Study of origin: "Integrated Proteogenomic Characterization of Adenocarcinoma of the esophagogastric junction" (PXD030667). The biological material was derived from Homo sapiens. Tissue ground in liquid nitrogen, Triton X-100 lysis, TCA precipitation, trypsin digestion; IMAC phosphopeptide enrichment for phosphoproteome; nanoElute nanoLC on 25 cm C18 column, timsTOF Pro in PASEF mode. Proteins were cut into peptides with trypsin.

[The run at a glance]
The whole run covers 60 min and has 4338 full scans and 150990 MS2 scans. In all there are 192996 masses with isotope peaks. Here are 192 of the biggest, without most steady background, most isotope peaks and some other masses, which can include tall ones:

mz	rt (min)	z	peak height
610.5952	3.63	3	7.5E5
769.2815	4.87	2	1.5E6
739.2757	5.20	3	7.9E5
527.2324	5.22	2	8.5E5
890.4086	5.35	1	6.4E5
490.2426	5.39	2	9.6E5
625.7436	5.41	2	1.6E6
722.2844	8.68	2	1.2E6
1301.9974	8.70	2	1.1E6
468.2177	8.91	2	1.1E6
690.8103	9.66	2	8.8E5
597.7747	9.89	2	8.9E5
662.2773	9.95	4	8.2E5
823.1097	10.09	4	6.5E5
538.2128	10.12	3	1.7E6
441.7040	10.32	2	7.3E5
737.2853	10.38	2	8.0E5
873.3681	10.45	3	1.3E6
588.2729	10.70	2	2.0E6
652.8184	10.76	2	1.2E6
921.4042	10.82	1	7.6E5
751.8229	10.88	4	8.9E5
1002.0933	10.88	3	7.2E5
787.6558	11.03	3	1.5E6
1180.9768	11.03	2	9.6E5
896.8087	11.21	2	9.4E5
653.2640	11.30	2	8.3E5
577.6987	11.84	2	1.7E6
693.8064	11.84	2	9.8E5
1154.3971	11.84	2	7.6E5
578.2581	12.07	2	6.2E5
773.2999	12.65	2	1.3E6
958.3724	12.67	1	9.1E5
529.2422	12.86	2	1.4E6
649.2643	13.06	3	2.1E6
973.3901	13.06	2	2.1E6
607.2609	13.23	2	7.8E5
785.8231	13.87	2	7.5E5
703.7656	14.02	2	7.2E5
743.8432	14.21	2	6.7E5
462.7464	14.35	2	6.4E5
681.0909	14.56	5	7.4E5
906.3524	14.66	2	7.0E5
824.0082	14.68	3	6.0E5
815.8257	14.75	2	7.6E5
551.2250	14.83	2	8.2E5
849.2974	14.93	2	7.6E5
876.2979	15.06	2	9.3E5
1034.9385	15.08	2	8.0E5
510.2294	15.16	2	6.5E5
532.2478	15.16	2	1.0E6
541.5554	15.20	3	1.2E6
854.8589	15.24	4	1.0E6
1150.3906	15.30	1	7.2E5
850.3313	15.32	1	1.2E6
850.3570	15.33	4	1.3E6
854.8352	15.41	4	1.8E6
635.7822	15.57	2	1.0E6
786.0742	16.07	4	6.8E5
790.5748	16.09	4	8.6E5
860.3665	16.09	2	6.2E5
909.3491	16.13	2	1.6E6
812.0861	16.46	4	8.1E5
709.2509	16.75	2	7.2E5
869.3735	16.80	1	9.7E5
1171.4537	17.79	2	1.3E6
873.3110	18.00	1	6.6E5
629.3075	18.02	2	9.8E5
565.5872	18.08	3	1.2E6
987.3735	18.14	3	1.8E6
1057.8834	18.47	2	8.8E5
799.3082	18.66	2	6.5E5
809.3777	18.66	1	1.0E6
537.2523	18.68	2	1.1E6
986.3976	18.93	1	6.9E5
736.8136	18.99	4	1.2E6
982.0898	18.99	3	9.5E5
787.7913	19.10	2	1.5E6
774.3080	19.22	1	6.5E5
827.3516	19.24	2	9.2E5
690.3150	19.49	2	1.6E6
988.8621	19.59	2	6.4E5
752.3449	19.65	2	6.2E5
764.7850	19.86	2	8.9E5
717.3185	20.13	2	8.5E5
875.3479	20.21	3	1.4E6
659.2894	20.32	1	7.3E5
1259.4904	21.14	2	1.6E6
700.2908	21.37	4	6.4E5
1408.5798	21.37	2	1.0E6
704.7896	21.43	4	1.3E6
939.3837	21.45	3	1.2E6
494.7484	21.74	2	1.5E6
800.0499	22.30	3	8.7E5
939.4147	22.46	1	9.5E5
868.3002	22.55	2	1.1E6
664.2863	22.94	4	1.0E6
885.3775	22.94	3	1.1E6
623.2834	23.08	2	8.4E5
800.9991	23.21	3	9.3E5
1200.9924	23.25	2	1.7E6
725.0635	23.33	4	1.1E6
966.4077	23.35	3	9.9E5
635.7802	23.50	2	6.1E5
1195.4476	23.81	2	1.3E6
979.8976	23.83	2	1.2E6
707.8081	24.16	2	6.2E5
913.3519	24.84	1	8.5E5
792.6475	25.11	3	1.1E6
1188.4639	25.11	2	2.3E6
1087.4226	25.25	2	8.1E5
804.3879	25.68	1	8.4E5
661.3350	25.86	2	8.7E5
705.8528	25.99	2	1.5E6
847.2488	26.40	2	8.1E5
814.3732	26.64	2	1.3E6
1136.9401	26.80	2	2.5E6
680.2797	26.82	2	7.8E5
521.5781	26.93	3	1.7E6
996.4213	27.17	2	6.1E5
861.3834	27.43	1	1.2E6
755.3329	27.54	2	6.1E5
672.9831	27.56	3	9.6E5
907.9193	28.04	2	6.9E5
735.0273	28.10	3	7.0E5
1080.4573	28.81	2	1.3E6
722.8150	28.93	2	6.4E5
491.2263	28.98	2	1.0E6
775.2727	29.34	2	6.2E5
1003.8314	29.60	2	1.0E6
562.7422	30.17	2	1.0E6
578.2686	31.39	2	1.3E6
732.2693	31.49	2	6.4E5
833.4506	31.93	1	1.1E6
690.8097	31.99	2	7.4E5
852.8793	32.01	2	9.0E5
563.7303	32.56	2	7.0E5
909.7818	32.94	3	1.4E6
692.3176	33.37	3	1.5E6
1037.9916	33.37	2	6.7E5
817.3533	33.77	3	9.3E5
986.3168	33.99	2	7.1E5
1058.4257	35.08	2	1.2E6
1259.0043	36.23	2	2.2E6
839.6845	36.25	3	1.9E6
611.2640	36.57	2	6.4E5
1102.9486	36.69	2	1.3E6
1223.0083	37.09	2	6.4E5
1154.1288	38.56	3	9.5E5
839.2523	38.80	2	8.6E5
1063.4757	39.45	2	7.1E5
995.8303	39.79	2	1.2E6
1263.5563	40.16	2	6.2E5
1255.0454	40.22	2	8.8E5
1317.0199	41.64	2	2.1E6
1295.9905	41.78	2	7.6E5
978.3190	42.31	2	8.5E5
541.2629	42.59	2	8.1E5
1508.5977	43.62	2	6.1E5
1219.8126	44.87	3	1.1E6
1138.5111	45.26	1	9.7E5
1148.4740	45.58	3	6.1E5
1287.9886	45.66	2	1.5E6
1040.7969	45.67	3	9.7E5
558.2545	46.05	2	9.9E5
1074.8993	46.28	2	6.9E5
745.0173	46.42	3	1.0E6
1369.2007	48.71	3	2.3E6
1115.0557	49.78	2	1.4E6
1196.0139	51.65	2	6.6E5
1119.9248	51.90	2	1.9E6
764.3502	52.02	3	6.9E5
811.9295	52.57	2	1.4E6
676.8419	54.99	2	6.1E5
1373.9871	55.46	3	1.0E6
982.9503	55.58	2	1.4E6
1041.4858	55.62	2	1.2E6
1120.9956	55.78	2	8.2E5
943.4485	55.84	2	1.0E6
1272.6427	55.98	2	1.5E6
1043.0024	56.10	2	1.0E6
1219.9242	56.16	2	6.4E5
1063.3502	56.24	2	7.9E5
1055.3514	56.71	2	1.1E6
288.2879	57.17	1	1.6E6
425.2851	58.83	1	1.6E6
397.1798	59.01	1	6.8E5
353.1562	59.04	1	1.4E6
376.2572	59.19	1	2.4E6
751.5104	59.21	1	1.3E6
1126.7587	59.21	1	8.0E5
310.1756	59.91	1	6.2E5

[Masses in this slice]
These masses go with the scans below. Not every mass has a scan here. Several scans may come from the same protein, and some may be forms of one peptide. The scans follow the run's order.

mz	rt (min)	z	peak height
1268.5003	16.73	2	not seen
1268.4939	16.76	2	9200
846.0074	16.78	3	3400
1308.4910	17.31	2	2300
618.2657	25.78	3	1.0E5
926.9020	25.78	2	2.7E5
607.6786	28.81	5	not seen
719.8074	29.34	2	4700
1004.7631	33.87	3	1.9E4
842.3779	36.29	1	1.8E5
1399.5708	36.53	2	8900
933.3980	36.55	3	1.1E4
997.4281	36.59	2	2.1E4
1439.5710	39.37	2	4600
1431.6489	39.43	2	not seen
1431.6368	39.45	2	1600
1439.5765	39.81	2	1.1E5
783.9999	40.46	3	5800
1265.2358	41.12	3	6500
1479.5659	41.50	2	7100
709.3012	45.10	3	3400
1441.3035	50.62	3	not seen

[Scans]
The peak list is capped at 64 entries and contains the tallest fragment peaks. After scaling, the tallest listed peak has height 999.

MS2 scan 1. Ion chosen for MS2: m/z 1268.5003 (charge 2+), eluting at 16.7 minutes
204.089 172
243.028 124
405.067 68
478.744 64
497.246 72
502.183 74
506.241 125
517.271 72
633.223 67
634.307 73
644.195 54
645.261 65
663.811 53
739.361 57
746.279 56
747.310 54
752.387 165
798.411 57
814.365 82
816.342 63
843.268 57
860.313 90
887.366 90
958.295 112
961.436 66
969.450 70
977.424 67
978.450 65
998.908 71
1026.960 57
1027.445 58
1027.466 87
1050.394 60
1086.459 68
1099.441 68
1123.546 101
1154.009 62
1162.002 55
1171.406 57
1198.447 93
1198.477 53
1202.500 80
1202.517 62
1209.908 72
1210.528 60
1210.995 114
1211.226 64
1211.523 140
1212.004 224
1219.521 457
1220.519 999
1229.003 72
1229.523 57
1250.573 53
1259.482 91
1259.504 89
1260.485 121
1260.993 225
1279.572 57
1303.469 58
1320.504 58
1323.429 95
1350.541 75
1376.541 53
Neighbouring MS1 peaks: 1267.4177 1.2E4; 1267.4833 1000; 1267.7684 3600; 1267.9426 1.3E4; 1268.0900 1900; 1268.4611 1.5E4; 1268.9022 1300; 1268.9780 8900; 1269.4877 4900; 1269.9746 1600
Fragment ions:
- b5-H3PO4, 502.183
- y4, 506.241
- y5, 634.307
- b7, 843.268
- b8-H3PO4, 860.313
- b8, 958.295
- y8, 978.450
- y21-H3PO4^2, 1162.002
- y21-NH3^2, 1202.500
- y21^2, 1210.995
- precursor-H3PO4^2, 1219.521
- precursor-H2O^2, 1259.504
Proposed peptide: DTTS[Phospho]DKDDSLGSQQTNEQC[Carbamidomethyl]AQK (toss-up, 50%); or DT[Phospho]TSDKDDSLGSQQTNEQC[Carbamidomethyl]AQK (long shot, 20%); or DTT[Phospho]SDKDDSLGSQQTNEQC[Carbamidomethyl]AQK (long shot, 15%)
These differ only in where the modification sits.
From: Nuclear autoantigen Sp-100 (SP100, P23497)

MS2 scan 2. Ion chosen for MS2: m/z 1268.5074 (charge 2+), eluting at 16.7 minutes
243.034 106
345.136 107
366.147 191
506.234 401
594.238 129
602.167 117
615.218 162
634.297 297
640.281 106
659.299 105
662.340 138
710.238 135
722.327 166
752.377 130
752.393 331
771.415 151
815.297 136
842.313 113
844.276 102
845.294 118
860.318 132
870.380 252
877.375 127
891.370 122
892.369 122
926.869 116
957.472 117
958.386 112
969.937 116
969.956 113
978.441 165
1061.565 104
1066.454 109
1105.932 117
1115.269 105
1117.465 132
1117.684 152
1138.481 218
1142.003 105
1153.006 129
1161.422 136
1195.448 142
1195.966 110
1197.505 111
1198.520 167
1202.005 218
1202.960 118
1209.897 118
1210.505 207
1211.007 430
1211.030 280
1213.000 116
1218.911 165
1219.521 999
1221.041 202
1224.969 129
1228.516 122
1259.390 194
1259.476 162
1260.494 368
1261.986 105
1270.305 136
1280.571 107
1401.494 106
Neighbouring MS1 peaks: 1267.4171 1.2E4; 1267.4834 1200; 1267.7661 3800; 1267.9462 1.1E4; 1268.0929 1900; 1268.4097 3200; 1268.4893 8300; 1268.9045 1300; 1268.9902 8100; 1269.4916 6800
Fragment ions:
- int. TNE, 345.136
- y4, 506.234
- y5, 634.297
- b6-H2O, 710.238
- b8-H3PO4, 860.318
- y7, 877.375
- y8, 978.441
- b11-H3PO4, 1117.465
- b21^2, 1195.448
- y21-H2O^2, 1202.005
- y21^2, 1211.007
- precursor-H3PO4^2, 1219.521
Proposed peptide: DTTS[Phospho]DKDDSLGSQQTNEQC[Carbamidomethyl]AQK (long shot, 35%); or DT[Phospho]TSDKDDSLGSQQTNEQC[Carbamidomethyl]AQK (long shot, 20%); or DTT[Phospho]SDKDDSLGSQQTNEQC[Carbamidomethyl]AQK (long shot, 15%); or DTTSDKDDS[Phospho]LGSQQTNEQC[Carbamidomethyl]AQK (long shot, 10%)
These differ only in where the modification sits.
From: Nuclear autoantigen Sp-100 (SP100, P23497)

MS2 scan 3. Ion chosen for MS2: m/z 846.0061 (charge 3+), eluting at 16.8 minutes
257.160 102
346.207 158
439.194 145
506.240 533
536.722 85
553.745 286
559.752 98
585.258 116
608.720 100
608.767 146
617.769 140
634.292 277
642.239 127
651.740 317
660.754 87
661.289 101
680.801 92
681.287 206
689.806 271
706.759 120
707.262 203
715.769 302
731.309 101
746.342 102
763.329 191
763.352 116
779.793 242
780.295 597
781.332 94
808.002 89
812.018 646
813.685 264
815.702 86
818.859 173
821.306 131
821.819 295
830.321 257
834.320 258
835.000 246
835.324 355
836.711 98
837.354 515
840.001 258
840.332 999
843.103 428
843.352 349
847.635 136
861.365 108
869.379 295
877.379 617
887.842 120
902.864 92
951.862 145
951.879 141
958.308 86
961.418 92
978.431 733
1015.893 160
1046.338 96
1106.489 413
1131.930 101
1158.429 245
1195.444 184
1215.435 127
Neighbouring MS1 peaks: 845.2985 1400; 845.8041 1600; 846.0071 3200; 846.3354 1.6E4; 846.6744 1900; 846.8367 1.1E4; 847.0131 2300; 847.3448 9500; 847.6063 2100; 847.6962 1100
Fragment ions:
- y2-H2O, 257.160
- y3, 346.207
- y7^2, 439.194
- y4, 506.240
- y9^2, 553.745
- y10-H2O^2, 608.767
- y10^2, 617.769
- y5, 634.292
- b12^2, 651.740
- y11^2, 661.289
- y12-H2O^2, 680.801
- y12-NH3^2, 681.287
- y12^2, 689.806
- b13-H2O^2, 706.759
- b13-NH3^2, 707.262
- b13^2, 715.769
- y13^2, 746.342
- y6, 763.329
- b14^2, 779.793
- b15-H3PO4^2, 781.332
- b15-H2O^2, 821.306
- b15-NH3^2, 821.819
- b15^2, 830.321
- precursor-H2O^3, 840.001
- precursor-NH3^3, 840.332
- y7, 877.379
- b17-H3PO4^2, 902.864
- b17^2, 951.862
- b8, 958.308
- y8-NH3, 961.418
- y8, 978.431
- b18^2, 1015.893
- y9, 1106.489
- b10, 1158.429
- b21^2, 1195.444
- b11, 1215.435
Proposed peptide: DTTS[Phospho]DKDDSLGSQQTNEQC[Carbamidomethyl]AQK (toss-up, 55%); or DT[Phospho]TSDKDDSLGSQQTNEQC[Carbamidomethyl]AQK (long shot, 20%); or DTT[Phospho]SDKDDSLGSQQTNEQC[Carbamidomethyl]AQK (long shot, 20%)
These differ only in where the modification sits.
From: Nuclear autoantigen Sp-100 (SP100, P23497)

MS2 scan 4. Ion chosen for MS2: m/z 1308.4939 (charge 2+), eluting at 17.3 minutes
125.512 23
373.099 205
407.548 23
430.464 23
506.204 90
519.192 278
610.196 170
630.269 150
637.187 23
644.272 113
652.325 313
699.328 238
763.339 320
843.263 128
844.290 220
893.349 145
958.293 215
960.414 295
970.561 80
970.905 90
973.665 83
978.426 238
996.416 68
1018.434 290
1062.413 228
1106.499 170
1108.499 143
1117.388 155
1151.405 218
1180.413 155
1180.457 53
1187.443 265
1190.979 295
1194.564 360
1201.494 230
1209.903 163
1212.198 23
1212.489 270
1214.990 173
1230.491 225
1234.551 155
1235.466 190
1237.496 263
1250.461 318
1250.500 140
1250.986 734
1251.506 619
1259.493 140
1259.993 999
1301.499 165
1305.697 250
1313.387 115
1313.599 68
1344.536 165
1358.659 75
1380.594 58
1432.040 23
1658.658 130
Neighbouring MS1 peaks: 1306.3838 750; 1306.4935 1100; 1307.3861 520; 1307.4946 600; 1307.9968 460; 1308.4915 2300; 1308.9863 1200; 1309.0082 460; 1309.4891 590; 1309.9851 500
Fragment ions:
- b6-H3PO4, 630.269
- y6, 763.339
- b7, 843.263
- b8, 958.293
- y8-H2O, 960.414
- y8, 978.426
- y9, 1106.499
- y10, 1234.551
- y21^2, 1250.986
- precursor-H3PO4^2, 1259.493
- y14, 1658.658
Proposed peptide: DTTS[Phospho]DKDDSLGS[Phospho]QQTNEQC[Carbamidomethyl]AQK (long shot, 20%); or DTTS[Phospho]DKDDS[Phospho]LGSQQTNEQC[Carbamidomethyl]AQK (long shot, 20%); or DT[Phospho]TSDKDDSLGS[Phospho]QQTNEQC[Carbamidomethyl]AQK (long shot, 15%); or DT[Phospho]TSDKDDS[Phospho]LGSQQTNEQC[Carbamidomethyl]AQK (long shot, 10%)
These differ only in where the modification sits.
From: Nuclear autoantigen Sp-100 (SP100, P23497), if the peptide is right

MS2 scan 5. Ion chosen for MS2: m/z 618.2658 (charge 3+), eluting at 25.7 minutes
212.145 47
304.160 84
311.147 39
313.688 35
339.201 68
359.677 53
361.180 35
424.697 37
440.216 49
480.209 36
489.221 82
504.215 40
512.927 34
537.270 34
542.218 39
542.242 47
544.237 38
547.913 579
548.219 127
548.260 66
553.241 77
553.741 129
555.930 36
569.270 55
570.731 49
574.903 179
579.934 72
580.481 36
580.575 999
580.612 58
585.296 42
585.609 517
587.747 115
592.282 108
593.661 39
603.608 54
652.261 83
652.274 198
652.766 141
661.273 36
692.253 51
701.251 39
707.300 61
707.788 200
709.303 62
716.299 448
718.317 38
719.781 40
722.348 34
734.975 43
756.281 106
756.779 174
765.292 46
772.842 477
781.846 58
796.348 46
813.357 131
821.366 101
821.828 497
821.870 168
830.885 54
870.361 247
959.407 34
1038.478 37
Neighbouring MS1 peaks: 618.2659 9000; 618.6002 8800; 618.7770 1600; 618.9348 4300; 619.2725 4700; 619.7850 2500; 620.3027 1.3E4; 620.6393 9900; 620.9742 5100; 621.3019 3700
Fragment ions:
- y2, 304.160
- int. PLQ, 339.201
- y5^2, 359.677
- y7-NH3^2, 480.209
- y8-H2O^2, 544.237
- y12^3, 548.219
- y8^2, 553.241
- y13^3, 580.575
- precursor-H3PO4^3, 585.609
- y9-H3PO4^2, 587.747
- y10-H3PO4^2, 652.274
- y10-H2O^2, 692.253
- y10^2, 701.251
- y11-H3PO4^2, 716.299
- y11-H2O^2, 756.281
- y11-NH3^2, 756.779
- y11^2, 765.292
- y12-H3PO4^2, 772.842
- y13-H3PO4^2, 821.366
- y12^2, 821.828
- y13-H3PO4^2 13C, 821.870
- y13^2, 870.361
- y7-NH3, 959.407
Proposed peptide: LPLQES[Phospho]EEEEREER (near certain, 99%)
From: Nuclear autoantigen Sp-100 (SP100, P23497)

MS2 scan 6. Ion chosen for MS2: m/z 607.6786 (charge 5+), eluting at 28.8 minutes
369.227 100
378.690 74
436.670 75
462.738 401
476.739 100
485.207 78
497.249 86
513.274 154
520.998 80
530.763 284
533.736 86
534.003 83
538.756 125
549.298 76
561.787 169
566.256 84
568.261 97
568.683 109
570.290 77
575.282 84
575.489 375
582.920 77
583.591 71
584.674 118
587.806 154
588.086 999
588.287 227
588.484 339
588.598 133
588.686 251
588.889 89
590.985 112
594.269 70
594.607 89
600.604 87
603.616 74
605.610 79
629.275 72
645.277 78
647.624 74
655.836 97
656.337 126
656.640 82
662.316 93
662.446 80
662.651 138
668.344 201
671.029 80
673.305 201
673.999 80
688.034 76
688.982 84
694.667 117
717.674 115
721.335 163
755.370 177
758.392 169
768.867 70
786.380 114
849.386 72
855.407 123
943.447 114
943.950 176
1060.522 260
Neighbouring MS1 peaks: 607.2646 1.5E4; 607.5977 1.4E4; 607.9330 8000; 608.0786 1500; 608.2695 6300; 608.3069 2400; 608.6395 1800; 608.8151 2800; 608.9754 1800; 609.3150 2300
Fragment ions:
- b8-H3PO4^2, 476.739
- b4, 513.274
- y9^2, 530.763
- b10-H3PO4^2, 561.787
- b9-H2O^2, 566.256
- precursor-H3PO4^5, 588.086
- precursor-H3PO4^5 13C, 588.287
- precursor-H3PO4^5 13C2, 588.484
- precursor-H3PO4^5 13C3, 588.686
- y15^3, 605.610
- y11^2, 655.836
- y11^2 13C, 656.337
- y17^3, 662.316
- y17^3 13C, 662.651
- y5, 668.344
- b5, 673.305
- y18^3, 694.667
- y6, 755.370
- a6, 758.392
- b6, 786.380
- b7-H3PO4, 855.407
- y16^2, 943.447
- y16^2 13C, 943.950
- y9, 1060.522
Proposed peptide: RLNEC[Carbamidomethyl]IS[Phospho]PVANEM[Oxidation]NHLPAHSHDLQR (very likely, 90%)
From: Nuclear autoantigen Sp-100 (SP100, P23497)

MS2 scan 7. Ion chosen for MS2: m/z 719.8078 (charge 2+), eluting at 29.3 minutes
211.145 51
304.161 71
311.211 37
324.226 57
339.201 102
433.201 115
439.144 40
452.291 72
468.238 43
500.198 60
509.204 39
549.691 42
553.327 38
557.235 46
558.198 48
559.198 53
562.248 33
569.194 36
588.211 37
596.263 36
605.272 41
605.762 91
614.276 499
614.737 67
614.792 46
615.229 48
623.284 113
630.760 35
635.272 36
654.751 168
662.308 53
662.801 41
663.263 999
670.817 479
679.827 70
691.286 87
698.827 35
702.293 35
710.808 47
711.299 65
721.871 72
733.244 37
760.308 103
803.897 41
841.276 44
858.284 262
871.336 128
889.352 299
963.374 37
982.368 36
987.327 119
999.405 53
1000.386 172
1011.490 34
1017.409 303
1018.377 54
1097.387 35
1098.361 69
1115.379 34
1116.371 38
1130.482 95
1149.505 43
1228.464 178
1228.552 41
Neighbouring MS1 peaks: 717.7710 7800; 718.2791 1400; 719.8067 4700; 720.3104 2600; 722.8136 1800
Relative to scan 5, the neutral mass is about 414.17 Da lighter. Shared peaks include that scan's y2. Moved by the same mass, divided by the ion's charge: scan 5's y11^2 to 558.198 (y8^2 here), y12^2 to 614.737 (y9^2 here), y13^2 to 663.263 (y10^2 here).
Fragment ions:
- b2, 211.145
- y2, 304.161
- b3, 324.226
- int. PLQ, 339.201
- y3, 433.201
- b4, 452.291
- y8-H3PO4^2, 509.204
- y8-NH3^2, 549.691
- y8^2, 558.198
- y4, 562.248
- y10-H3PO4^2, 614.276
- y9^2, 614.737
- y10-NH3^2, 654.751
- y10^2, 663.263
- precursor-H3PO4^2, 670.817
- y5, 691.286
- precursor-H2O^2, 710.808
- precursor-NH3^2, 711.299
- y6-H3PO4, 760.308
- y6, 858.284
- y7-H3PO4, 889.352
- y7, 987.327
- y8-H3PO4, 1017.409
- y8-H2O, 1097.387
- y8-NH3, 1098.361
- y8, 1115.379
- y9-H3PO4, 1130.482
- y9, 1228.464
Proposed peptide: LPLQES[Phospho]EEEER (near certain, 99%)
From: Nuclear autoantigen Sp-100 (SP100, P23497)

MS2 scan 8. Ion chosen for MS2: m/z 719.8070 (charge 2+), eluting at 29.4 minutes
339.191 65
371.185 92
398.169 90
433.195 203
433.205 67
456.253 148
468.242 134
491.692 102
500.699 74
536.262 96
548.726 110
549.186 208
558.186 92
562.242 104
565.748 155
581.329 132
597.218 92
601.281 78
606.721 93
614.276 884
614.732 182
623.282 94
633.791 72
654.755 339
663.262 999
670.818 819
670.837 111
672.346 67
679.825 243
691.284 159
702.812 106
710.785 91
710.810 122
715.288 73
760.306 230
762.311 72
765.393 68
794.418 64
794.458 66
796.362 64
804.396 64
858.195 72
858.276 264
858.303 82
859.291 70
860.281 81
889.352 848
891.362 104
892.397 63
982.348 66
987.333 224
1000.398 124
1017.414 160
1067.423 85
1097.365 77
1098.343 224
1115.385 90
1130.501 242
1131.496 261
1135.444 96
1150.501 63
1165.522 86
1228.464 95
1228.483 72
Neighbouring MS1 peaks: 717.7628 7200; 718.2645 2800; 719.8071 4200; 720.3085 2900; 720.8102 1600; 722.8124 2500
The same precursor as scan 7 and at about the same time. The peaks in common include that scan's y5, y6, y7, y8, y8^2, y9, y9^2 and y10^2.
Fragment ions:
- y3, 433.205
- int. PLQE, 468.242
- y8-H2O^2, 549.186
- y8^2, 558.186
- y4, 562.242
- y9-H3PO4^2, 565.748
- b5, 581.329
- y10-H3PO4^2, 614.276
- y9^2, 614.732
- y10-NH3^2, 654.755
- y10^2, 663.262
- precursor-H3PO4^2, 670.818
- y5, 691.284
- precursor-H2O^2, 710.810
- y6-H3PO4, 760.306
- y6, 858.276
- y7-H3PO4, 889.352
- y7, 987.333
- y8-H3PO4, 1017.414
- y8-H2O, 1097.365
- y8-NH3, 1098.343
- y8, 1115.385
- y9-H3PO4, 1130.501
- y9-H3PO4 13C, 1131.496
- b9, 1135.444
- y9, 1228.464
Proposed peptide: LPLQES[Phospho]EEEER (near certain, 99%)
From: Nuclear autoantigen Sp-100 (SP100, P23497)

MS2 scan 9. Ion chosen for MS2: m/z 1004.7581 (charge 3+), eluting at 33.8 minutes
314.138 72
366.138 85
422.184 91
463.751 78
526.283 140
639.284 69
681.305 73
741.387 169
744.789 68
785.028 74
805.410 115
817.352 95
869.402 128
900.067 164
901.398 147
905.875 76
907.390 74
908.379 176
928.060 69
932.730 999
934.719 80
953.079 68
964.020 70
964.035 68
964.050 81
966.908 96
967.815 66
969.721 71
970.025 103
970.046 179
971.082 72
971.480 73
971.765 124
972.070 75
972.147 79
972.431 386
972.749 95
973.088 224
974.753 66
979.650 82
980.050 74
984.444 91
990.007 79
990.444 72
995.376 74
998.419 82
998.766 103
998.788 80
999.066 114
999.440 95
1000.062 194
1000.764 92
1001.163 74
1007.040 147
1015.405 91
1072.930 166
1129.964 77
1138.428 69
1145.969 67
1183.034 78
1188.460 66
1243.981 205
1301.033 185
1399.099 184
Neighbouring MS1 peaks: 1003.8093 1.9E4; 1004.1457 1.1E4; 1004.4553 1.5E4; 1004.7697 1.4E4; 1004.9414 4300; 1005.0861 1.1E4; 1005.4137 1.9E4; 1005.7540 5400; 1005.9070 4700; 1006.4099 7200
Fragment ions:
- b3, 314.138
- y3, 422.184
- b5, 526.283
- y11-NH3^2, 639.284
- b8, 869.402
- y8, 908.379
- y24^3, 932.730
- precursor-H2O^3, 998.766
- precursor-NH3^3, 999.066
- y17^2, 1015.405
- b19-NH3^2, 1072.930
- y19^2, 1129.964
- y21^2, 1243.981
Proposed peptide: SEPVINNDNPLES[Phospho]NDEKEGQEATC[Carbamidomethyl]SR (toss-up, 55%)
From: Nuclear autoantigen Sp-100 (SP100, P23497), if the peptide is right

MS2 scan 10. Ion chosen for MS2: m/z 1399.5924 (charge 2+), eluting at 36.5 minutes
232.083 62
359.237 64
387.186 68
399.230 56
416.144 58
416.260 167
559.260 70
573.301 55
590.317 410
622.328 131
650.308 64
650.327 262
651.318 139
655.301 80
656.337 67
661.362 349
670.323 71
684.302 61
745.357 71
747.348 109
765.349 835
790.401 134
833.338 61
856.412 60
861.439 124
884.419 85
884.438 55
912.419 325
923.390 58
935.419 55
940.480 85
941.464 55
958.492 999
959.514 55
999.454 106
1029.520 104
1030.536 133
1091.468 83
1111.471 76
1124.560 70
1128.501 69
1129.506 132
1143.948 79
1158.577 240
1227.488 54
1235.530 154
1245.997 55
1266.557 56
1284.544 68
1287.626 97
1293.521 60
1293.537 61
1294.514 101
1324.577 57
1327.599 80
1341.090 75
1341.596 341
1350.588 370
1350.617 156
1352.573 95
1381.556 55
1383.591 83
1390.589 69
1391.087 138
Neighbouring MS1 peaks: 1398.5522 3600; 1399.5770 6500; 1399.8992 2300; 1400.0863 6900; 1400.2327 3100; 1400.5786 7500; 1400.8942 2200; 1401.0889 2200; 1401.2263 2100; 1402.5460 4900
Fragment ions:
- y3, 359.237
- y4-NH3, 399.230
- y4, 416.260
- y6-NH3, 573.301
- y6, 590.317
- a6, 622.328
- b6, 650.327
- y7, 661.362
- b7-H2O, 747.348
- b7, 765.349
- y8, 790.401
- y9, 861.439
- a8, 884.419
- b8, 912.419
- y10-H2O, 940.480
- y10-NH3, 941.464
- y10, 958.492
- b9, 999.454
- y11, 1029.520
- b10-NH3, 1111.471
- b10, 1128.501
- y12, 1158.577
- b12-H3PO4, 1284.544
- y13, 1287.626
- y24^2, 1293.521
- precursor-H3PO4^2, 1350.617
- precursor-H2O^2, 1390.589
- precursor-NH3^2, 1391.087
Proposed peptide: VIGQDHDFSESS[Phospho]EEEAPAEASSGALR (likely, 65%); or VIGQDHDFSES[Phospho]SEEEAPAEASSGALR (long shot, 35%)
These differ only in where the modification sits.
From: Nuclear autoantigen Sp-100 (SP100, P23497)

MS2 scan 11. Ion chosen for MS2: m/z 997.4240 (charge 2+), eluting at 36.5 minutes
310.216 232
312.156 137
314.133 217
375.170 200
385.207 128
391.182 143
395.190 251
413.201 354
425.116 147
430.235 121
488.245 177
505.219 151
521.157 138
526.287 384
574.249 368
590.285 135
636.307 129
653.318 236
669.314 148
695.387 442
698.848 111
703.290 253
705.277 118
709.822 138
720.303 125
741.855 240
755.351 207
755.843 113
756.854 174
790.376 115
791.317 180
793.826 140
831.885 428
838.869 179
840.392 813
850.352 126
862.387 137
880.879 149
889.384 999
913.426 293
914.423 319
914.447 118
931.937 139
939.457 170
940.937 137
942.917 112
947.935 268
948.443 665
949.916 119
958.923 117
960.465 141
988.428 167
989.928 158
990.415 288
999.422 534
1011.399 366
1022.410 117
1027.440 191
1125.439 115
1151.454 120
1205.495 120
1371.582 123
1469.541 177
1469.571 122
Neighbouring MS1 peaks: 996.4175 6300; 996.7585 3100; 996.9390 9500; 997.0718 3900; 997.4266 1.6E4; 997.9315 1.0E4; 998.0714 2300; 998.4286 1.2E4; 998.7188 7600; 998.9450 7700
Fragment ions:
- b3, 314.133
- a4, 385.207
- y3, 391.182
- b4-H2O, 395.190
- b4, 413.201
- y4, 505.219
- b5, 526.287
- y5-H3PO4, 574.249
- int. PVINND, 653.318
- y6-H3PO4, 703.290
- y13^2, 791.317
- y15-H3PO4^2, 840.392
- y15-NH3^2, 880.879
- y15^2, 889.384
- y8-H3PO4, 913.426
- y8-H3PO4 13C, 914.423
- precursor-H3PO4^2, 948.443
- precursor-H2O^2, 988.428
- y8, 1011.399
- y9, 1125.439
Proposed peptide: SEPVINNDNPLES[Phospho]NDEK (near certain, 99%)
From: Nuclear autoantigen Sp-100 (SP100, P23497)

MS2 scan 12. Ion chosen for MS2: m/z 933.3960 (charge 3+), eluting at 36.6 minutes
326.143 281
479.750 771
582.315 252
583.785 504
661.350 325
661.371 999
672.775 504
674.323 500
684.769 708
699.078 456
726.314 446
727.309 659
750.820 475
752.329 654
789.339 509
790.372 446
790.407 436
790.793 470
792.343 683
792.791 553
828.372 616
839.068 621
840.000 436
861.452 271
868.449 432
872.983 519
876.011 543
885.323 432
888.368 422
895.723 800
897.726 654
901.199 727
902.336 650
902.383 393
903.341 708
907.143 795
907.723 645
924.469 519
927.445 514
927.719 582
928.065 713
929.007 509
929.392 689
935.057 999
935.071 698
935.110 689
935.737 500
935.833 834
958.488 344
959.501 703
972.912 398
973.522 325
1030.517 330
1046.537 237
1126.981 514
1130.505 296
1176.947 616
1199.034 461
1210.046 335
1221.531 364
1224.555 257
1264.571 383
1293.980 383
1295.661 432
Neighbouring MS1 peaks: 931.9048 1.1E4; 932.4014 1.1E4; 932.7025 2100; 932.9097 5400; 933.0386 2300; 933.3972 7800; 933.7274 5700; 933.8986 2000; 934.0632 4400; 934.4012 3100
Fragment ions:
- y10^2, 479.750
- y7, 661.371
- y8, 790.407
- y9, 861.452
- b15^2, 885.323
- precursor-NH3^3, 927.719
- y10, 958.488
Proposed peptide: VIGQDHDFS[Phospho]ESSEEEAPAEASSGALR (long shot, 30%); or VIGQDHDFSESS[Phospho]EEEAPAEASSGALR (long shot, 15%); or VIGQDHDFSES[Phospho]SEEEAPAEASSGALR (long shot, 15%)
These differ only in where the modification sits.
From: Nuclear autoantigen Sp-100 (SP100, P23497), if the peptide is right

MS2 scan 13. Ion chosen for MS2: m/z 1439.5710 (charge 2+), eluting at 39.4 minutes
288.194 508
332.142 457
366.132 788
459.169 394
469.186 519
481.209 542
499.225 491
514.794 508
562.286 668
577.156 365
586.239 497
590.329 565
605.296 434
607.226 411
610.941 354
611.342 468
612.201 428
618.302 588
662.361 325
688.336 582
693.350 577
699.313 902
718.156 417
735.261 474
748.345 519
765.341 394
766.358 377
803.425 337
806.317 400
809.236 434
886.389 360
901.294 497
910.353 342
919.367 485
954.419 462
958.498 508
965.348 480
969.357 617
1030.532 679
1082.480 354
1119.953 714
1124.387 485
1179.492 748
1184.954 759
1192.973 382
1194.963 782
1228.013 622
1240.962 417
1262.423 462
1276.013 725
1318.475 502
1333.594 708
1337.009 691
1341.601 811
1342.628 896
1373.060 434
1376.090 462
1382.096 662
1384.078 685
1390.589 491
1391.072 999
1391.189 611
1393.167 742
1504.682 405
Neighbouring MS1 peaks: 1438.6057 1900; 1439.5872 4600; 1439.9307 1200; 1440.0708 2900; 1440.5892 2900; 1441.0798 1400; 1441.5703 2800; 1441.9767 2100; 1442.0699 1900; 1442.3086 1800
Fragment ions:
- y6, 590.329
- b7, 765.341
- y10, 958.498
- y22^2, 1240.962
- precursor-H3PO4^2, 1390.589
Proposed peptide: VIGQDHDFSES[Phospho]S[Phospho]EEEAPAEASSGALR (long shot, 25%); or VIGQDHDFS[Phospho]ESS[Phospho]EEEAPAEASSGALR (long shot, 20%); or VIGQDHDFS[Phospho]ES[Phospho]SEEEAPAEASSGALR (long shot, 15%)
These differ only in where the modification sits.
From: Nuclear autoantigen Sp-100 (SP100, P23497), if the peptide is right

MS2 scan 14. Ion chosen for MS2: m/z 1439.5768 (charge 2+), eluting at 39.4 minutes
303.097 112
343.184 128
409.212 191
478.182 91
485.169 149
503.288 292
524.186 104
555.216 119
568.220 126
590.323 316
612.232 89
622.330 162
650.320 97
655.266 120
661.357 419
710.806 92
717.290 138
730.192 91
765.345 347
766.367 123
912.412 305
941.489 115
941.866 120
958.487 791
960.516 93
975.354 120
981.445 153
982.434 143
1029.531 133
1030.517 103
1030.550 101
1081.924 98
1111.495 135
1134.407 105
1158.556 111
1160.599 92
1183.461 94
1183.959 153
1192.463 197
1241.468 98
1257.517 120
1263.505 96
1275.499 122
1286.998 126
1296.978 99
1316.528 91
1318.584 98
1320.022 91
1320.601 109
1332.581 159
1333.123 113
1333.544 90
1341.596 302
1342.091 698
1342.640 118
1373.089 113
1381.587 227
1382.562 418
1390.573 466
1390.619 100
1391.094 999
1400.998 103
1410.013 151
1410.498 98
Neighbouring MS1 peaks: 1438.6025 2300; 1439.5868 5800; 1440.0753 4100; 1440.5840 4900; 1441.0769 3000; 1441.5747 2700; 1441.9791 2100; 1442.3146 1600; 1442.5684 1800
Fragment ions:
- y5, 503.288
- y6, 590.323
- a6, 622.330
- b6, 650.320
- y7, 661.357
- b7, 765.345
- b8, 912.412
- y10, 958.487
- y18-NH3^2, 975.354
- y11, 1029.531
- y12, 1158.556
- precursor-H3PO4^2, 1390.573
Proposed peptide: VIGQDHDFS[Phospho]ESS[Phospho]EEEAPAEASSGALR (toss-up, 40%); or VIGQDHDFS[Phospho]ES[Phospho]SEEEAPAEASSGALR (long shot, 30%); or VIGQDHDFSES[Phospho]S[Phospho]EEEAPAEASSGALR (long shot, 20%)
These differ only in where the modification sits.
From: Nuclear autoantigen Sp-100 (SP100, P23497)

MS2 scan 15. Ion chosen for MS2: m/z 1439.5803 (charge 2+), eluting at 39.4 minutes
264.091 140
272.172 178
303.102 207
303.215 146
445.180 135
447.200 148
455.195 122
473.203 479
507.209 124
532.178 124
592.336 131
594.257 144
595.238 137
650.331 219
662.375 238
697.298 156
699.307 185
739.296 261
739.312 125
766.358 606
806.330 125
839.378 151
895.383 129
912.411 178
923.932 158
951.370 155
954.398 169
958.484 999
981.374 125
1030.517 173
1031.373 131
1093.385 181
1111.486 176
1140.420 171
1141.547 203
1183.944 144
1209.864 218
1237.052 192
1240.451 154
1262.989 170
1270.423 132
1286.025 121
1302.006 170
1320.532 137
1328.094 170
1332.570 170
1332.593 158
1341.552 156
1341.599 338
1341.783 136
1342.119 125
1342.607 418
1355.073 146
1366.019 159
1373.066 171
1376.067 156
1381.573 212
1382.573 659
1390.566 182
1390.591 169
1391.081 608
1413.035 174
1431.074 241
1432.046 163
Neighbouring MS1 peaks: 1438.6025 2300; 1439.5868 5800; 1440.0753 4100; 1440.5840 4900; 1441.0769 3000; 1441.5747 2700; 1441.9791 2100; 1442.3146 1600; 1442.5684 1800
Fragment ions:
- b6, 650.331
- b8-NH3, 895.383
- b8, 912.411
- y10, 958.484
- b10-NH3, 1111.486
- y12-NH3, 1141.547
- precursor-H3PO4^2, 1390.591
- precursor-NH3^2, 1431.074
Proposed peptide: VIGQDHDFSES[Phospho]S[Phospho]EEEAPAEASSGALR (long shot, 30%); or VIGQDHDFS[Phospho]ESS[Phospho]EEEAPAEASSGALR (long shot, 15%); or VIGQDHDFS[Phospho]ES[Phospho]SEEEAPAEASSGALR (long shot, 10%)
These differ only in where the modification sits.
From: Nuclear autoantigen Sp-100 (SP100, P23497), if the peptide is right

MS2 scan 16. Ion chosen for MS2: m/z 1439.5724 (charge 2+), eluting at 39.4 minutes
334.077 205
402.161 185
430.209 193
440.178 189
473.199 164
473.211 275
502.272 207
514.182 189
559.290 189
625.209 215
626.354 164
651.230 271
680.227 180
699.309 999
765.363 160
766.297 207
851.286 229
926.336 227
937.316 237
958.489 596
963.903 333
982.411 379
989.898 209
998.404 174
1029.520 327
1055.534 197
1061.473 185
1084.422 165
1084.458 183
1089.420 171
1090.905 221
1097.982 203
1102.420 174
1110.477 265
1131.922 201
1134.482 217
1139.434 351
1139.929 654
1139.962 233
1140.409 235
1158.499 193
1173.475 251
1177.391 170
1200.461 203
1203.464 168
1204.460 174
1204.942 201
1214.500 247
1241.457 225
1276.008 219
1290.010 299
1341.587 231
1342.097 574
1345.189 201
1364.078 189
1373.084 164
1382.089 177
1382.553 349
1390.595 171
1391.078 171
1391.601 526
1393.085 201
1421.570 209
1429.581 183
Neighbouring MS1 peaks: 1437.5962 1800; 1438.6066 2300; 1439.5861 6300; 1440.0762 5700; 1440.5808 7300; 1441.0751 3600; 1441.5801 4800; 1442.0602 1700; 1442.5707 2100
Fragment ions:
- b7, 765.363
- y10, 958.489
- b9-NH3, 982.411
- y11, 1029.520
- b10-H2O, 1110.477
- b21-H3PO4^2, 1139.434
- b21-H3PO4^2 13C, 1139.929
- precursor-H3PO4^2, 1390.595
Proposed peptide: VIGQDHDFSES[Phospho]S[Phospho]EEEAPAEASSGALR (long shot, 25%); or VIGQDHDFS[Phospho]ESS[Phospho]EEEAPAEASSGALR (long shot, 20%); or VIGQDHDFS[Phospho]ES[Phospho]SEEEAPAEASSGALR (long shot, 10%)
These differ only in where the modification sits.
From: Nuclear autoantigen Sp-100 (SP100, P23497), if the peptide is right

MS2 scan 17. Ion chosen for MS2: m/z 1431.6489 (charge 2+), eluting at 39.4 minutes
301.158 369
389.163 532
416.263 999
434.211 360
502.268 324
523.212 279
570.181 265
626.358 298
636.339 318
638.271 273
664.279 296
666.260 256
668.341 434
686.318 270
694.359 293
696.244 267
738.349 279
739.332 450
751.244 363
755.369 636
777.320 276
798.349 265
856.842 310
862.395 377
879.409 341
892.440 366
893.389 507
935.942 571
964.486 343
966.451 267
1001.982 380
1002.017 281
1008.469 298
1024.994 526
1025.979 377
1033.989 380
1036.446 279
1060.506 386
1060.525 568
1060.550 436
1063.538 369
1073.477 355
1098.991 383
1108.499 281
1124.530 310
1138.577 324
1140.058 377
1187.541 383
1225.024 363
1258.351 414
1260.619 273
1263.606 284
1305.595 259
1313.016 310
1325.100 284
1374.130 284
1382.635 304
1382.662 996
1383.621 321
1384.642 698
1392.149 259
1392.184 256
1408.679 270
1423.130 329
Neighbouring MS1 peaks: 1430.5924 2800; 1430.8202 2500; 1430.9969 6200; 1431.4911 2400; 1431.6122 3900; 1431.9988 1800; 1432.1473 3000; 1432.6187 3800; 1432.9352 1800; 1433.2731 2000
Relative to scan 6, this peptide measures about 172.07 Da lighter. Recurring here: that scan's y5, y6 and y9.
Fragment ions:
- y3, 416.263
- y5, 668.341
- y6-NH3, 738.349
- y6, 755.369
- y7, 892.440
- y18-NH3^2, 1024.994
- y9, 1060.525
- y19-NH3^2, 1108.499
- precursor-H3PO4^2, 1382.662
- precursor-NH3^2, 1423.130
Proposed peptide: LNEC[Carbamidomethyl]IS[Phospho]PVANEMNHLPAHSHDLQR (toss-up, 60%)
From: Nuclear autoantigen Sp-100 (SP100, P23497), if the peptide is right

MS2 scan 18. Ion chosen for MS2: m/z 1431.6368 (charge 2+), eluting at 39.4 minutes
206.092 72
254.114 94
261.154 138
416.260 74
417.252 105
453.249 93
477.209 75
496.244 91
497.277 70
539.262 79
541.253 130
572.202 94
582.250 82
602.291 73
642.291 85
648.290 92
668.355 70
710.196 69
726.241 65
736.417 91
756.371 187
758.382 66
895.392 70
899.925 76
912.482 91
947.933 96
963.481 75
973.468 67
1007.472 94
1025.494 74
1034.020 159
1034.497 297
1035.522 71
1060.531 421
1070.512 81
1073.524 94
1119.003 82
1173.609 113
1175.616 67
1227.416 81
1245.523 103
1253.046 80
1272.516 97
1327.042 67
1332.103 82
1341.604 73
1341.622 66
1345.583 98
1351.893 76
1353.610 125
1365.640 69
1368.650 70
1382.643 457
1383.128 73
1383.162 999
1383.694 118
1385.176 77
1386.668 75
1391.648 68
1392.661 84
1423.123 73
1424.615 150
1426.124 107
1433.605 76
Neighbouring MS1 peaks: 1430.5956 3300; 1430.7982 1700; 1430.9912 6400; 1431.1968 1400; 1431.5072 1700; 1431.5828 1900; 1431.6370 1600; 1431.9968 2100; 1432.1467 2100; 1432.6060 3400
Fragment ions:
- y3, 416.260
- y5, 668.355
- y15^2, 899.925
- y8, 963.481
- y9, 1060.531
- y10, 1173.609
- precursor-H3PO4^2, 1382.643
- precursor-NH3^2, 1423.123
Proposed peptide: LNEC[Carbamidomethyl]IS[Phospho]PVANEMNHLPAHSHDLQR (very likely, 90%)
From: Nuclear autoantigen Sp-100 (SP100, P23497)

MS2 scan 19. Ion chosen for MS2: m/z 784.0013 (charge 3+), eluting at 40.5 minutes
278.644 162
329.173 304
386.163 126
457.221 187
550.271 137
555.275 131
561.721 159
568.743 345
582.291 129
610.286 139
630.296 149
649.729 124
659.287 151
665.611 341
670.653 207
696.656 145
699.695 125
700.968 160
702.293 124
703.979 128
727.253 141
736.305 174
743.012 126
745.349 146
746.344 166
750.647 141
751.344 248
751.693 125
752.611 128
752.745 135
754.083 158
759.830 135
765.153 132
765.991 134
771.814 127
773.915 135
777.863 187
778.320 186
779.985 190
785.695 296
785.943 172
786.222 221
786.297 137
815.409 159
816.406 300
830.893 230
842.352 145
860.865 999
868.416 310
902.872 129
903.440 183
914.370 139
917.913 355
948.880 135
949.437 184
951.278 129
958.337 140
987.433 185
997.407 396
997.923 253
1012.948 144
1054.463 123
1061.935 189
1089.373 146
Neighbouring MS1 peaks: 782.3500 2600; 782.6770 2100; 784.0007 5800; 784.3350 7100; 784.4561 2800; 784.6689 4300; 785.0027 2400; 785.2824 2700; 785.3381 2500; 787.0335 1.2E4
Fragment ions: none
Proposed peptide: no peptide assigned

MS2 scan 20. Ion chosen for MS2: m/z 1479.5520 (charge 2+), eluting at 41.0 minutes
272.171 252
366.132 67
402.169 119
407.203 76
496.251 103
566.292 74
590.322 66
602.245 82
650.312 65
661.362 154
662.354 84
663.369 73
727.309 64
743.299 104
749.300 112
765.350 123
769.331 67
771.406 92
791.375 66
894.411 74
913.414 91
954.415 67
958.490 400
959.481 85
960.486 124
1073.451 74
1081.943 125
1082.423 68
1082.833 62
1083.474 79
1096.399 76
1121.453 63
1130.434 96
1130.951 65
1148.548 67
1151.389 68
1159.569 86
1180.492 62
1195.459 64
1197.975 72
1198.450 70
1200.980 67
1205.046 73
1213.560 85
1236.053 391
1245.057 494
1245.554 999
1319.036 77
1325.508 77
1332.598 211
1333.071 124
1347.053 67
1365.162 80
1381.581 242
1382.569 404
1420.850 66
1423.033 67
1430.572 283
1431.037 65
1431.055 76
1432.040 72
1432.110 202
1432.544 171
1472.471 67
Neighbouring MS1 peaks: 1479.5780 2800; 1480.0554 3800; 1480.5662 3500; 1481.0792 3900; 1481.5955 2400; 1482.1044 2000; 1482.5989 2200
Fragment ions:
- y6, 590.322
- y7, 661.362
- b7, 765.350
- b8-H2O, 894.411
- y10, 958.490
- precursor-H3PO4^2, 1430.572
Proposed peptide: VIGQDHDFS[Phospho]ES[Phospho]S[Phospho]EEEAPAEASSGALR (toss-up, 40%)
From: Nuclear autoantigen Sp-100 (SP100, P23497), if the peptide is right

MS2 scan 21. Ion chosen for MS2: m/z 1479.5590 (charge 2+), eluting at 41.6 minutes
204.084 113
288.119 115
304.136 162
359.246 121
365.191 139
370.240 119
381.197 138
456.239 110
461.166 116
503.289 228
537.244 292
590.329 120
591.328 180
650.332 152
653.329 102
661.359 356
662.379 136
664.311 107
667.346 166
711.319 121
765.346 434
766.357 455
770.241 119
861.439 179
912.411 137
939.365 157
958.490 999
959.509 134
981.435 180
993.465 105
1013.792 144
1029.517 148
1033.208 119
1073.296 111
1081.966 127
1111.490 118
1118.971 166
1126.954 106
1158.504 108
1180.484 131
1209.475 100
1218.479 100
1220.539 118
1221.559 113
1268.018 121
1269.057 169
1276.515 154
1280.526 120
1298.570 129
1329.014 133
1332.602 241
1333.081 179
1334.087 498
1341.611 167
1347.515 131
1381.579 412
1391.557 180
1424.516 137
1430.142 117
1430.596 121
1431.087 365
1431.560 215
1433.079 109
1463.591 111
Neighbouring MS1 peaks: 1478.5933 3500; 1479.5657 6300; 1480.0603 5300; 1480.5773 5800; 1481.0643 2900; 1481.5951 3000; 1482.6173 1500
Fragment ions:
- int. EAS, 288.119
- y3, 359.246
- y5, 503.289
- y6, 590.329
- b6, 650.332
- y7, 661.359
- b7, 765.346
- y9, 861.439
- b8, 912.411
- y10, 958.490
- b9-H3PO4, 981.435
- y11, 1029.517
- precursor-H3PO4^2, 1430.596
- precursor-H3PO4^2 13C, 1431.087
Proposed peptide: VIGQDHDFS[Phospho]ES[Phospho]S[Phospho]EEEAPAEASSGALR (very likely, 85%)
From: Nuclear autoantigen Sp-100 (SP100, P23497)

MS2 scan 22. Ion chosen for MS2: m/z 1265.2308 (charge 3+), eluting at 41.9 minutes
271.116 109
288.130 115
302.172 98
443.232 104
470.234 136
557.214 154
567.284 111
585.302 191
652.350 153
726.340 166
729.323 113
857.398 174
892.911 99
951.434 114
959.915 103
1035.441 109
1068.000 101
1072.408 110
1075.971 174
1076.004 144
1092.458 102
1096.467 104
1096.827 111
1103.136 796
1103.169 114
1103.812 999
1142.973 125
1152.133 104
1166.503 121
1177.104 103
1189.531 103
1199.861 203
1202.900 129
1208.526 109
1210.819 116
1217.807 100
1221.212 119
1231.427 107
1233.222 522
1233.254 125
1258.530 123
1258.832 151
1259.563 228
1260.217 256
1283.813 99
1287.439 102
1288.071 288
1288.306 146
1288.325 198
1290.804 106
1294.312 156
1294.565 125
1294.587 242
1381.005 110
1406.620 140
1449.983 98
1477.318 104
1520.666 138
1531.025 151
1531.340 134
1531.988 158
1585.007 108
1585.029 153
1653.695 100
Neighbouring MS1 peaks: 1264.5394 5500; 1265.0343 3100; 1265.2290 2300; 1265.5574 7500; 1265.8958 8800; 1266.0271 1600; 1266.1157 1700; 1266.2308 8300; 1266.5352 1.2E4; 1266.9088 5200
Fragment ions:
- b3, 302.172
- b4-H2O, 470.234
- b5-H2O, 567.284
- b5, 585.302
- y10, 1189.531
- precursor-NH3^3, 1259.563
- b25-NH3^2, 1294.565
- y31^2, 1653.695
Proposed peptide: SLTWPPSGS[Phospho]PSHAGTTPPENGLSEHPC[Carbamidomethyl]ETEQINAK (long shot, 25%); or SLTWPPSGSPSHAGTT[Phospho]PPENGLSEHPC[Carbamidomethyl]ETEQINAK (long shot, 10%); or SLTWPPSGSPSHAGTTPPENGLS[Phospho]EHPC[Carbamidomethyl]ETEQINAK (long shot, 10%); or SLTWPPSGSPS[Phospho]HAGTTPPENGLSEHPC[Carbamidomethyl]ETEQINAK (long shot, 5%)
These differ only in where the modification sits.
From: Nuclear autoantigen Sp-100 (SP100, P23497), if the peptide is right

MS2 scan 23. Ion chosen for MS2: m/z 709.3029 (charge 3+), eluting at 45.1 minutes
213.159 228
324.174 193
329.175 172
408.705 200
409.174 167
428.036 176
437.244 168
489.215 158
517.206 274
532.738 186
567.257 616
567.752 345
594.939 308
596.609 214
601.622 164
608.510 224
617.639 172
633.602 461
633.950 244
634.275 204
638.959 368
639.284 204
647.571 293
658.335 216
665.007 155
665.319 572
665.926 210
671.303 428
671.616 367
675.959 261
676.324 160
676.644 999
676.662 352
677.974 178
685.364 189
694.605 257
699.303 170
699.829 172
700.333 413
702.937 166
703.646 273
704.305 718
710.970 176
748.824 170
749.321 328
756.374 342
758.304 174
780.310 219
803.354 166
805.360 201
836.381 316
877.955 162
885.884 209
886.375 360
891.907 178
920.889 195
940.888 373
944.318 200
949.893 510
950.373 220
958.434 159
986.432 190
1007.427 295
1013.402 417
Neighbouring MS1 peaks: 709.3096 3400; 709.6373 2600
Fragment ions:
- a3, 329.175
- y4, 437.244
- b4, 517.206
- y10^2, 567.257
- y16^3, 633.602
- y12^2, 665.319
- y17^3, 671.616
- precursor-H3PO4^3, 676.644
- b6-H3PO4, 699.303
- y13-H3PO4^2, 699.829
- y13^2, 748.824
- y14-H3PO4^2, 756.374
- y14^2, 805.360
- y15-H3PO4^2, 836.381
- y16-H2O^2, 940.888
- y16^2, 949.893
Proposed peptide: LNEC[Carbamidomethyl]IS[Phospho]PVANEMNHLPAH (very likely, 85%)
From: Nuclear autoantigen Sp-100 (SP100, P23497)

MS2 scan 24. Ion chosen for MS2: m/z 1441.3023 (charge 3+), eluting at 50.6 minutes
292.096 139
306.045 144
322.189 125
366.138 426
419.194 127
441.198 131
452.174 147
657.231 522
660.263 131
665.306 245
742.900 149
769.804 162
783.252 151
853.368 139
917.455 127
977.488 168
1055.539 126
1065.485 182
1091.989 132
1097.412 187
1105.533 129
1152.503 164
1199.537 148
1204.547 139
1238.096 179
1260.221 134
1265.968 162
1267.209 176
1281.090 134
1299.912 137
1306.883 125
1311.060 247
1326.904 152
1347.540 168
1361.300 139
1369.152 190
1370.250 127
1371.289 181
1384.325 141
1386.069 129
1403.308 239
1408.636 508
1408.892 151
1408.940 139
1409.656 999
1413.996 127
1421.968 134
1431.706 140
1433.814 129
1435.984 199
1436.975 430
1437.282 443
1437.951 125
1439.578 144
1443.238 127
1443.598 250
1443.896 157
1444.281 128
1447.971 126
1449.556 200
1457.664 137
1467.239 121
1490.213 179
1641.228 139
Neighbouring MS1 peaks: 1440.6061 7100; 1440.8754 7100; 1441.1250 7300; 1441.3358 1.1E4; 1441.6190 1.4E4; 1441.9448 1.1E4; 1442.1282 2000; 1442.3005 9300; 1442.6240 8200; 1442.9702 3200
Fragment ions:
- y2, 322.189
- y5, 665.306
- y12^2, 742.900
- y21^2, 1238.096
- precursor-H3PO4^3, 1408.636
Proposed peptide: S[Phospho]EPVINNDNPLESNDEKEGQEATC[Carbamidomethyl]SRPQIVPEPMDFR (toss-up, 55%)
From: Nuclear autoantigen Sp-100 (SP100, P23497), if the peptide is right

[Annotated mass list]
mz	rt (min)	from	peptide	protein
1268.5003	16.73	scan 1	DTTS[Phospho]DKDDSLGSQQTNEQC[Carbamidomethyl]AQK (site uncertain)	SP100
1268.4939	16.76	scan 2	DTTS[Phospho]DKDDSLGSQQTNEQC[Carbamidomethyl]AQK (site uncertain)	SP100
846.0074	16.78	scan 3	DTTS[Phospho]DKDDSLGSQQTNEQC[Carbamidomethyl]AQK (site uncertain)	SP100
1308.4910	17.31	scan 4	DTTS[Phospho]DKDDSLGS[Phospho]QQTNEQC[Carbamidomethyl]AQK (only a guess)	SP100, if the peptide is right
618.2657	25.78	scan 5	LPLQES[Phospho]EEEEREER	SP100
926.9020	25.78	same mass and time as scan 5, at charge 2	LPLQES[Phospho]EEEEREER	SP100
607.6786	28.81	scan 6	RLNEC[Carbamidomethyl]IS[Phospho]PVANEM[Oxidation]NHLPAHSHDLQR	SP100
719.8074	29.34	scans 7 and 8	LPLQES[Phospho]EEEER	SP100
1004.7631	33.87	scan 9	SEPVINNDNPLES[Phospho]NDEKEGQEATC[Carbamidomethyl]SR (uncertain)	SP100, if the peptide is right
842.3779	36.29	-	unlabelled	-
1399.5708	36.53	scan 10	VIGQDHDFSESS[Phospho]EEEAPAEASSGALR (site uncertain)	SP100
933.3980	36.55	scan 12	VIGQDHDFS[Phospho]ESSEEEAPAEASSGALR (only a guess)	SP100, if the peptide is right
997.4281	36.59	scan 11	SEPVINNDNPLES[Phospho]NDEK	SP100
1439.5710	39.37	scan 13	VIGQDHDFSES[Phospho]S[Phospho]EEEAPAEASSGALR (only a guess)	SP100, if the peptide is right
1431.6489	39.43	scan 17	LNEC[Carbamidomethyl]IS[Phospho]PVANEMNHLPAHSHDLQR (uncertain)	SP100, if the peptide is right
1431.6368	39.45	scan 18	LNEC[Carbamidomethyl]IS[Phospho]PVANEMNHLPAHSHDLQR	SP100
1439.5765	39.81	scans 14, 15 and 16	VIGQDHDFS[Phospho]ESS[Phospho]EEEAPAEASSGALR (site uncertain)	SP100
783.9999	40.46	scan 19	unlabelled	-
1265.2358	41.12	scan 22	SLTWPPSGS[Phospho]PSHAGTTPPENGLSEHPC[Carbamidomethyl]ETEQINAK (only a guess)	SP100, if the peptide is right
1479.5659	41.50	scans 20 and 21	VIGQDHDFS[Phospho]ES[Phospho]S[Phospho]EEEAPAEASSGALR	SP100
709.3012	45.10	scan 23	LNEC[Carbamidomethyl]IS[Phospho]PVANEMNHLPAH	SP100
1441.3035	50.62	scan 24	S[Phospho]EPVINNDNPLESNDEKEGQEATC[Carbamidomethyl]SRPQIVPEPMDFR (uncertain)	SP100, if the peptide is right

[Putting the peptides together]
- Scans 1, 2, 3, 5, 6, 7, 8, 10, 11, 14, 18, 21 and 23: 8 peptides of Nuclear autoantigen Sp-100 (SP100, P23497). These scans cover residues 12-36, 152-165, 220-241, 350-366 and 399-424 of its 879 residues. Scans 4, 9, 12, 13, 15, 16, 17, 20, 22 and 24 may belong here too.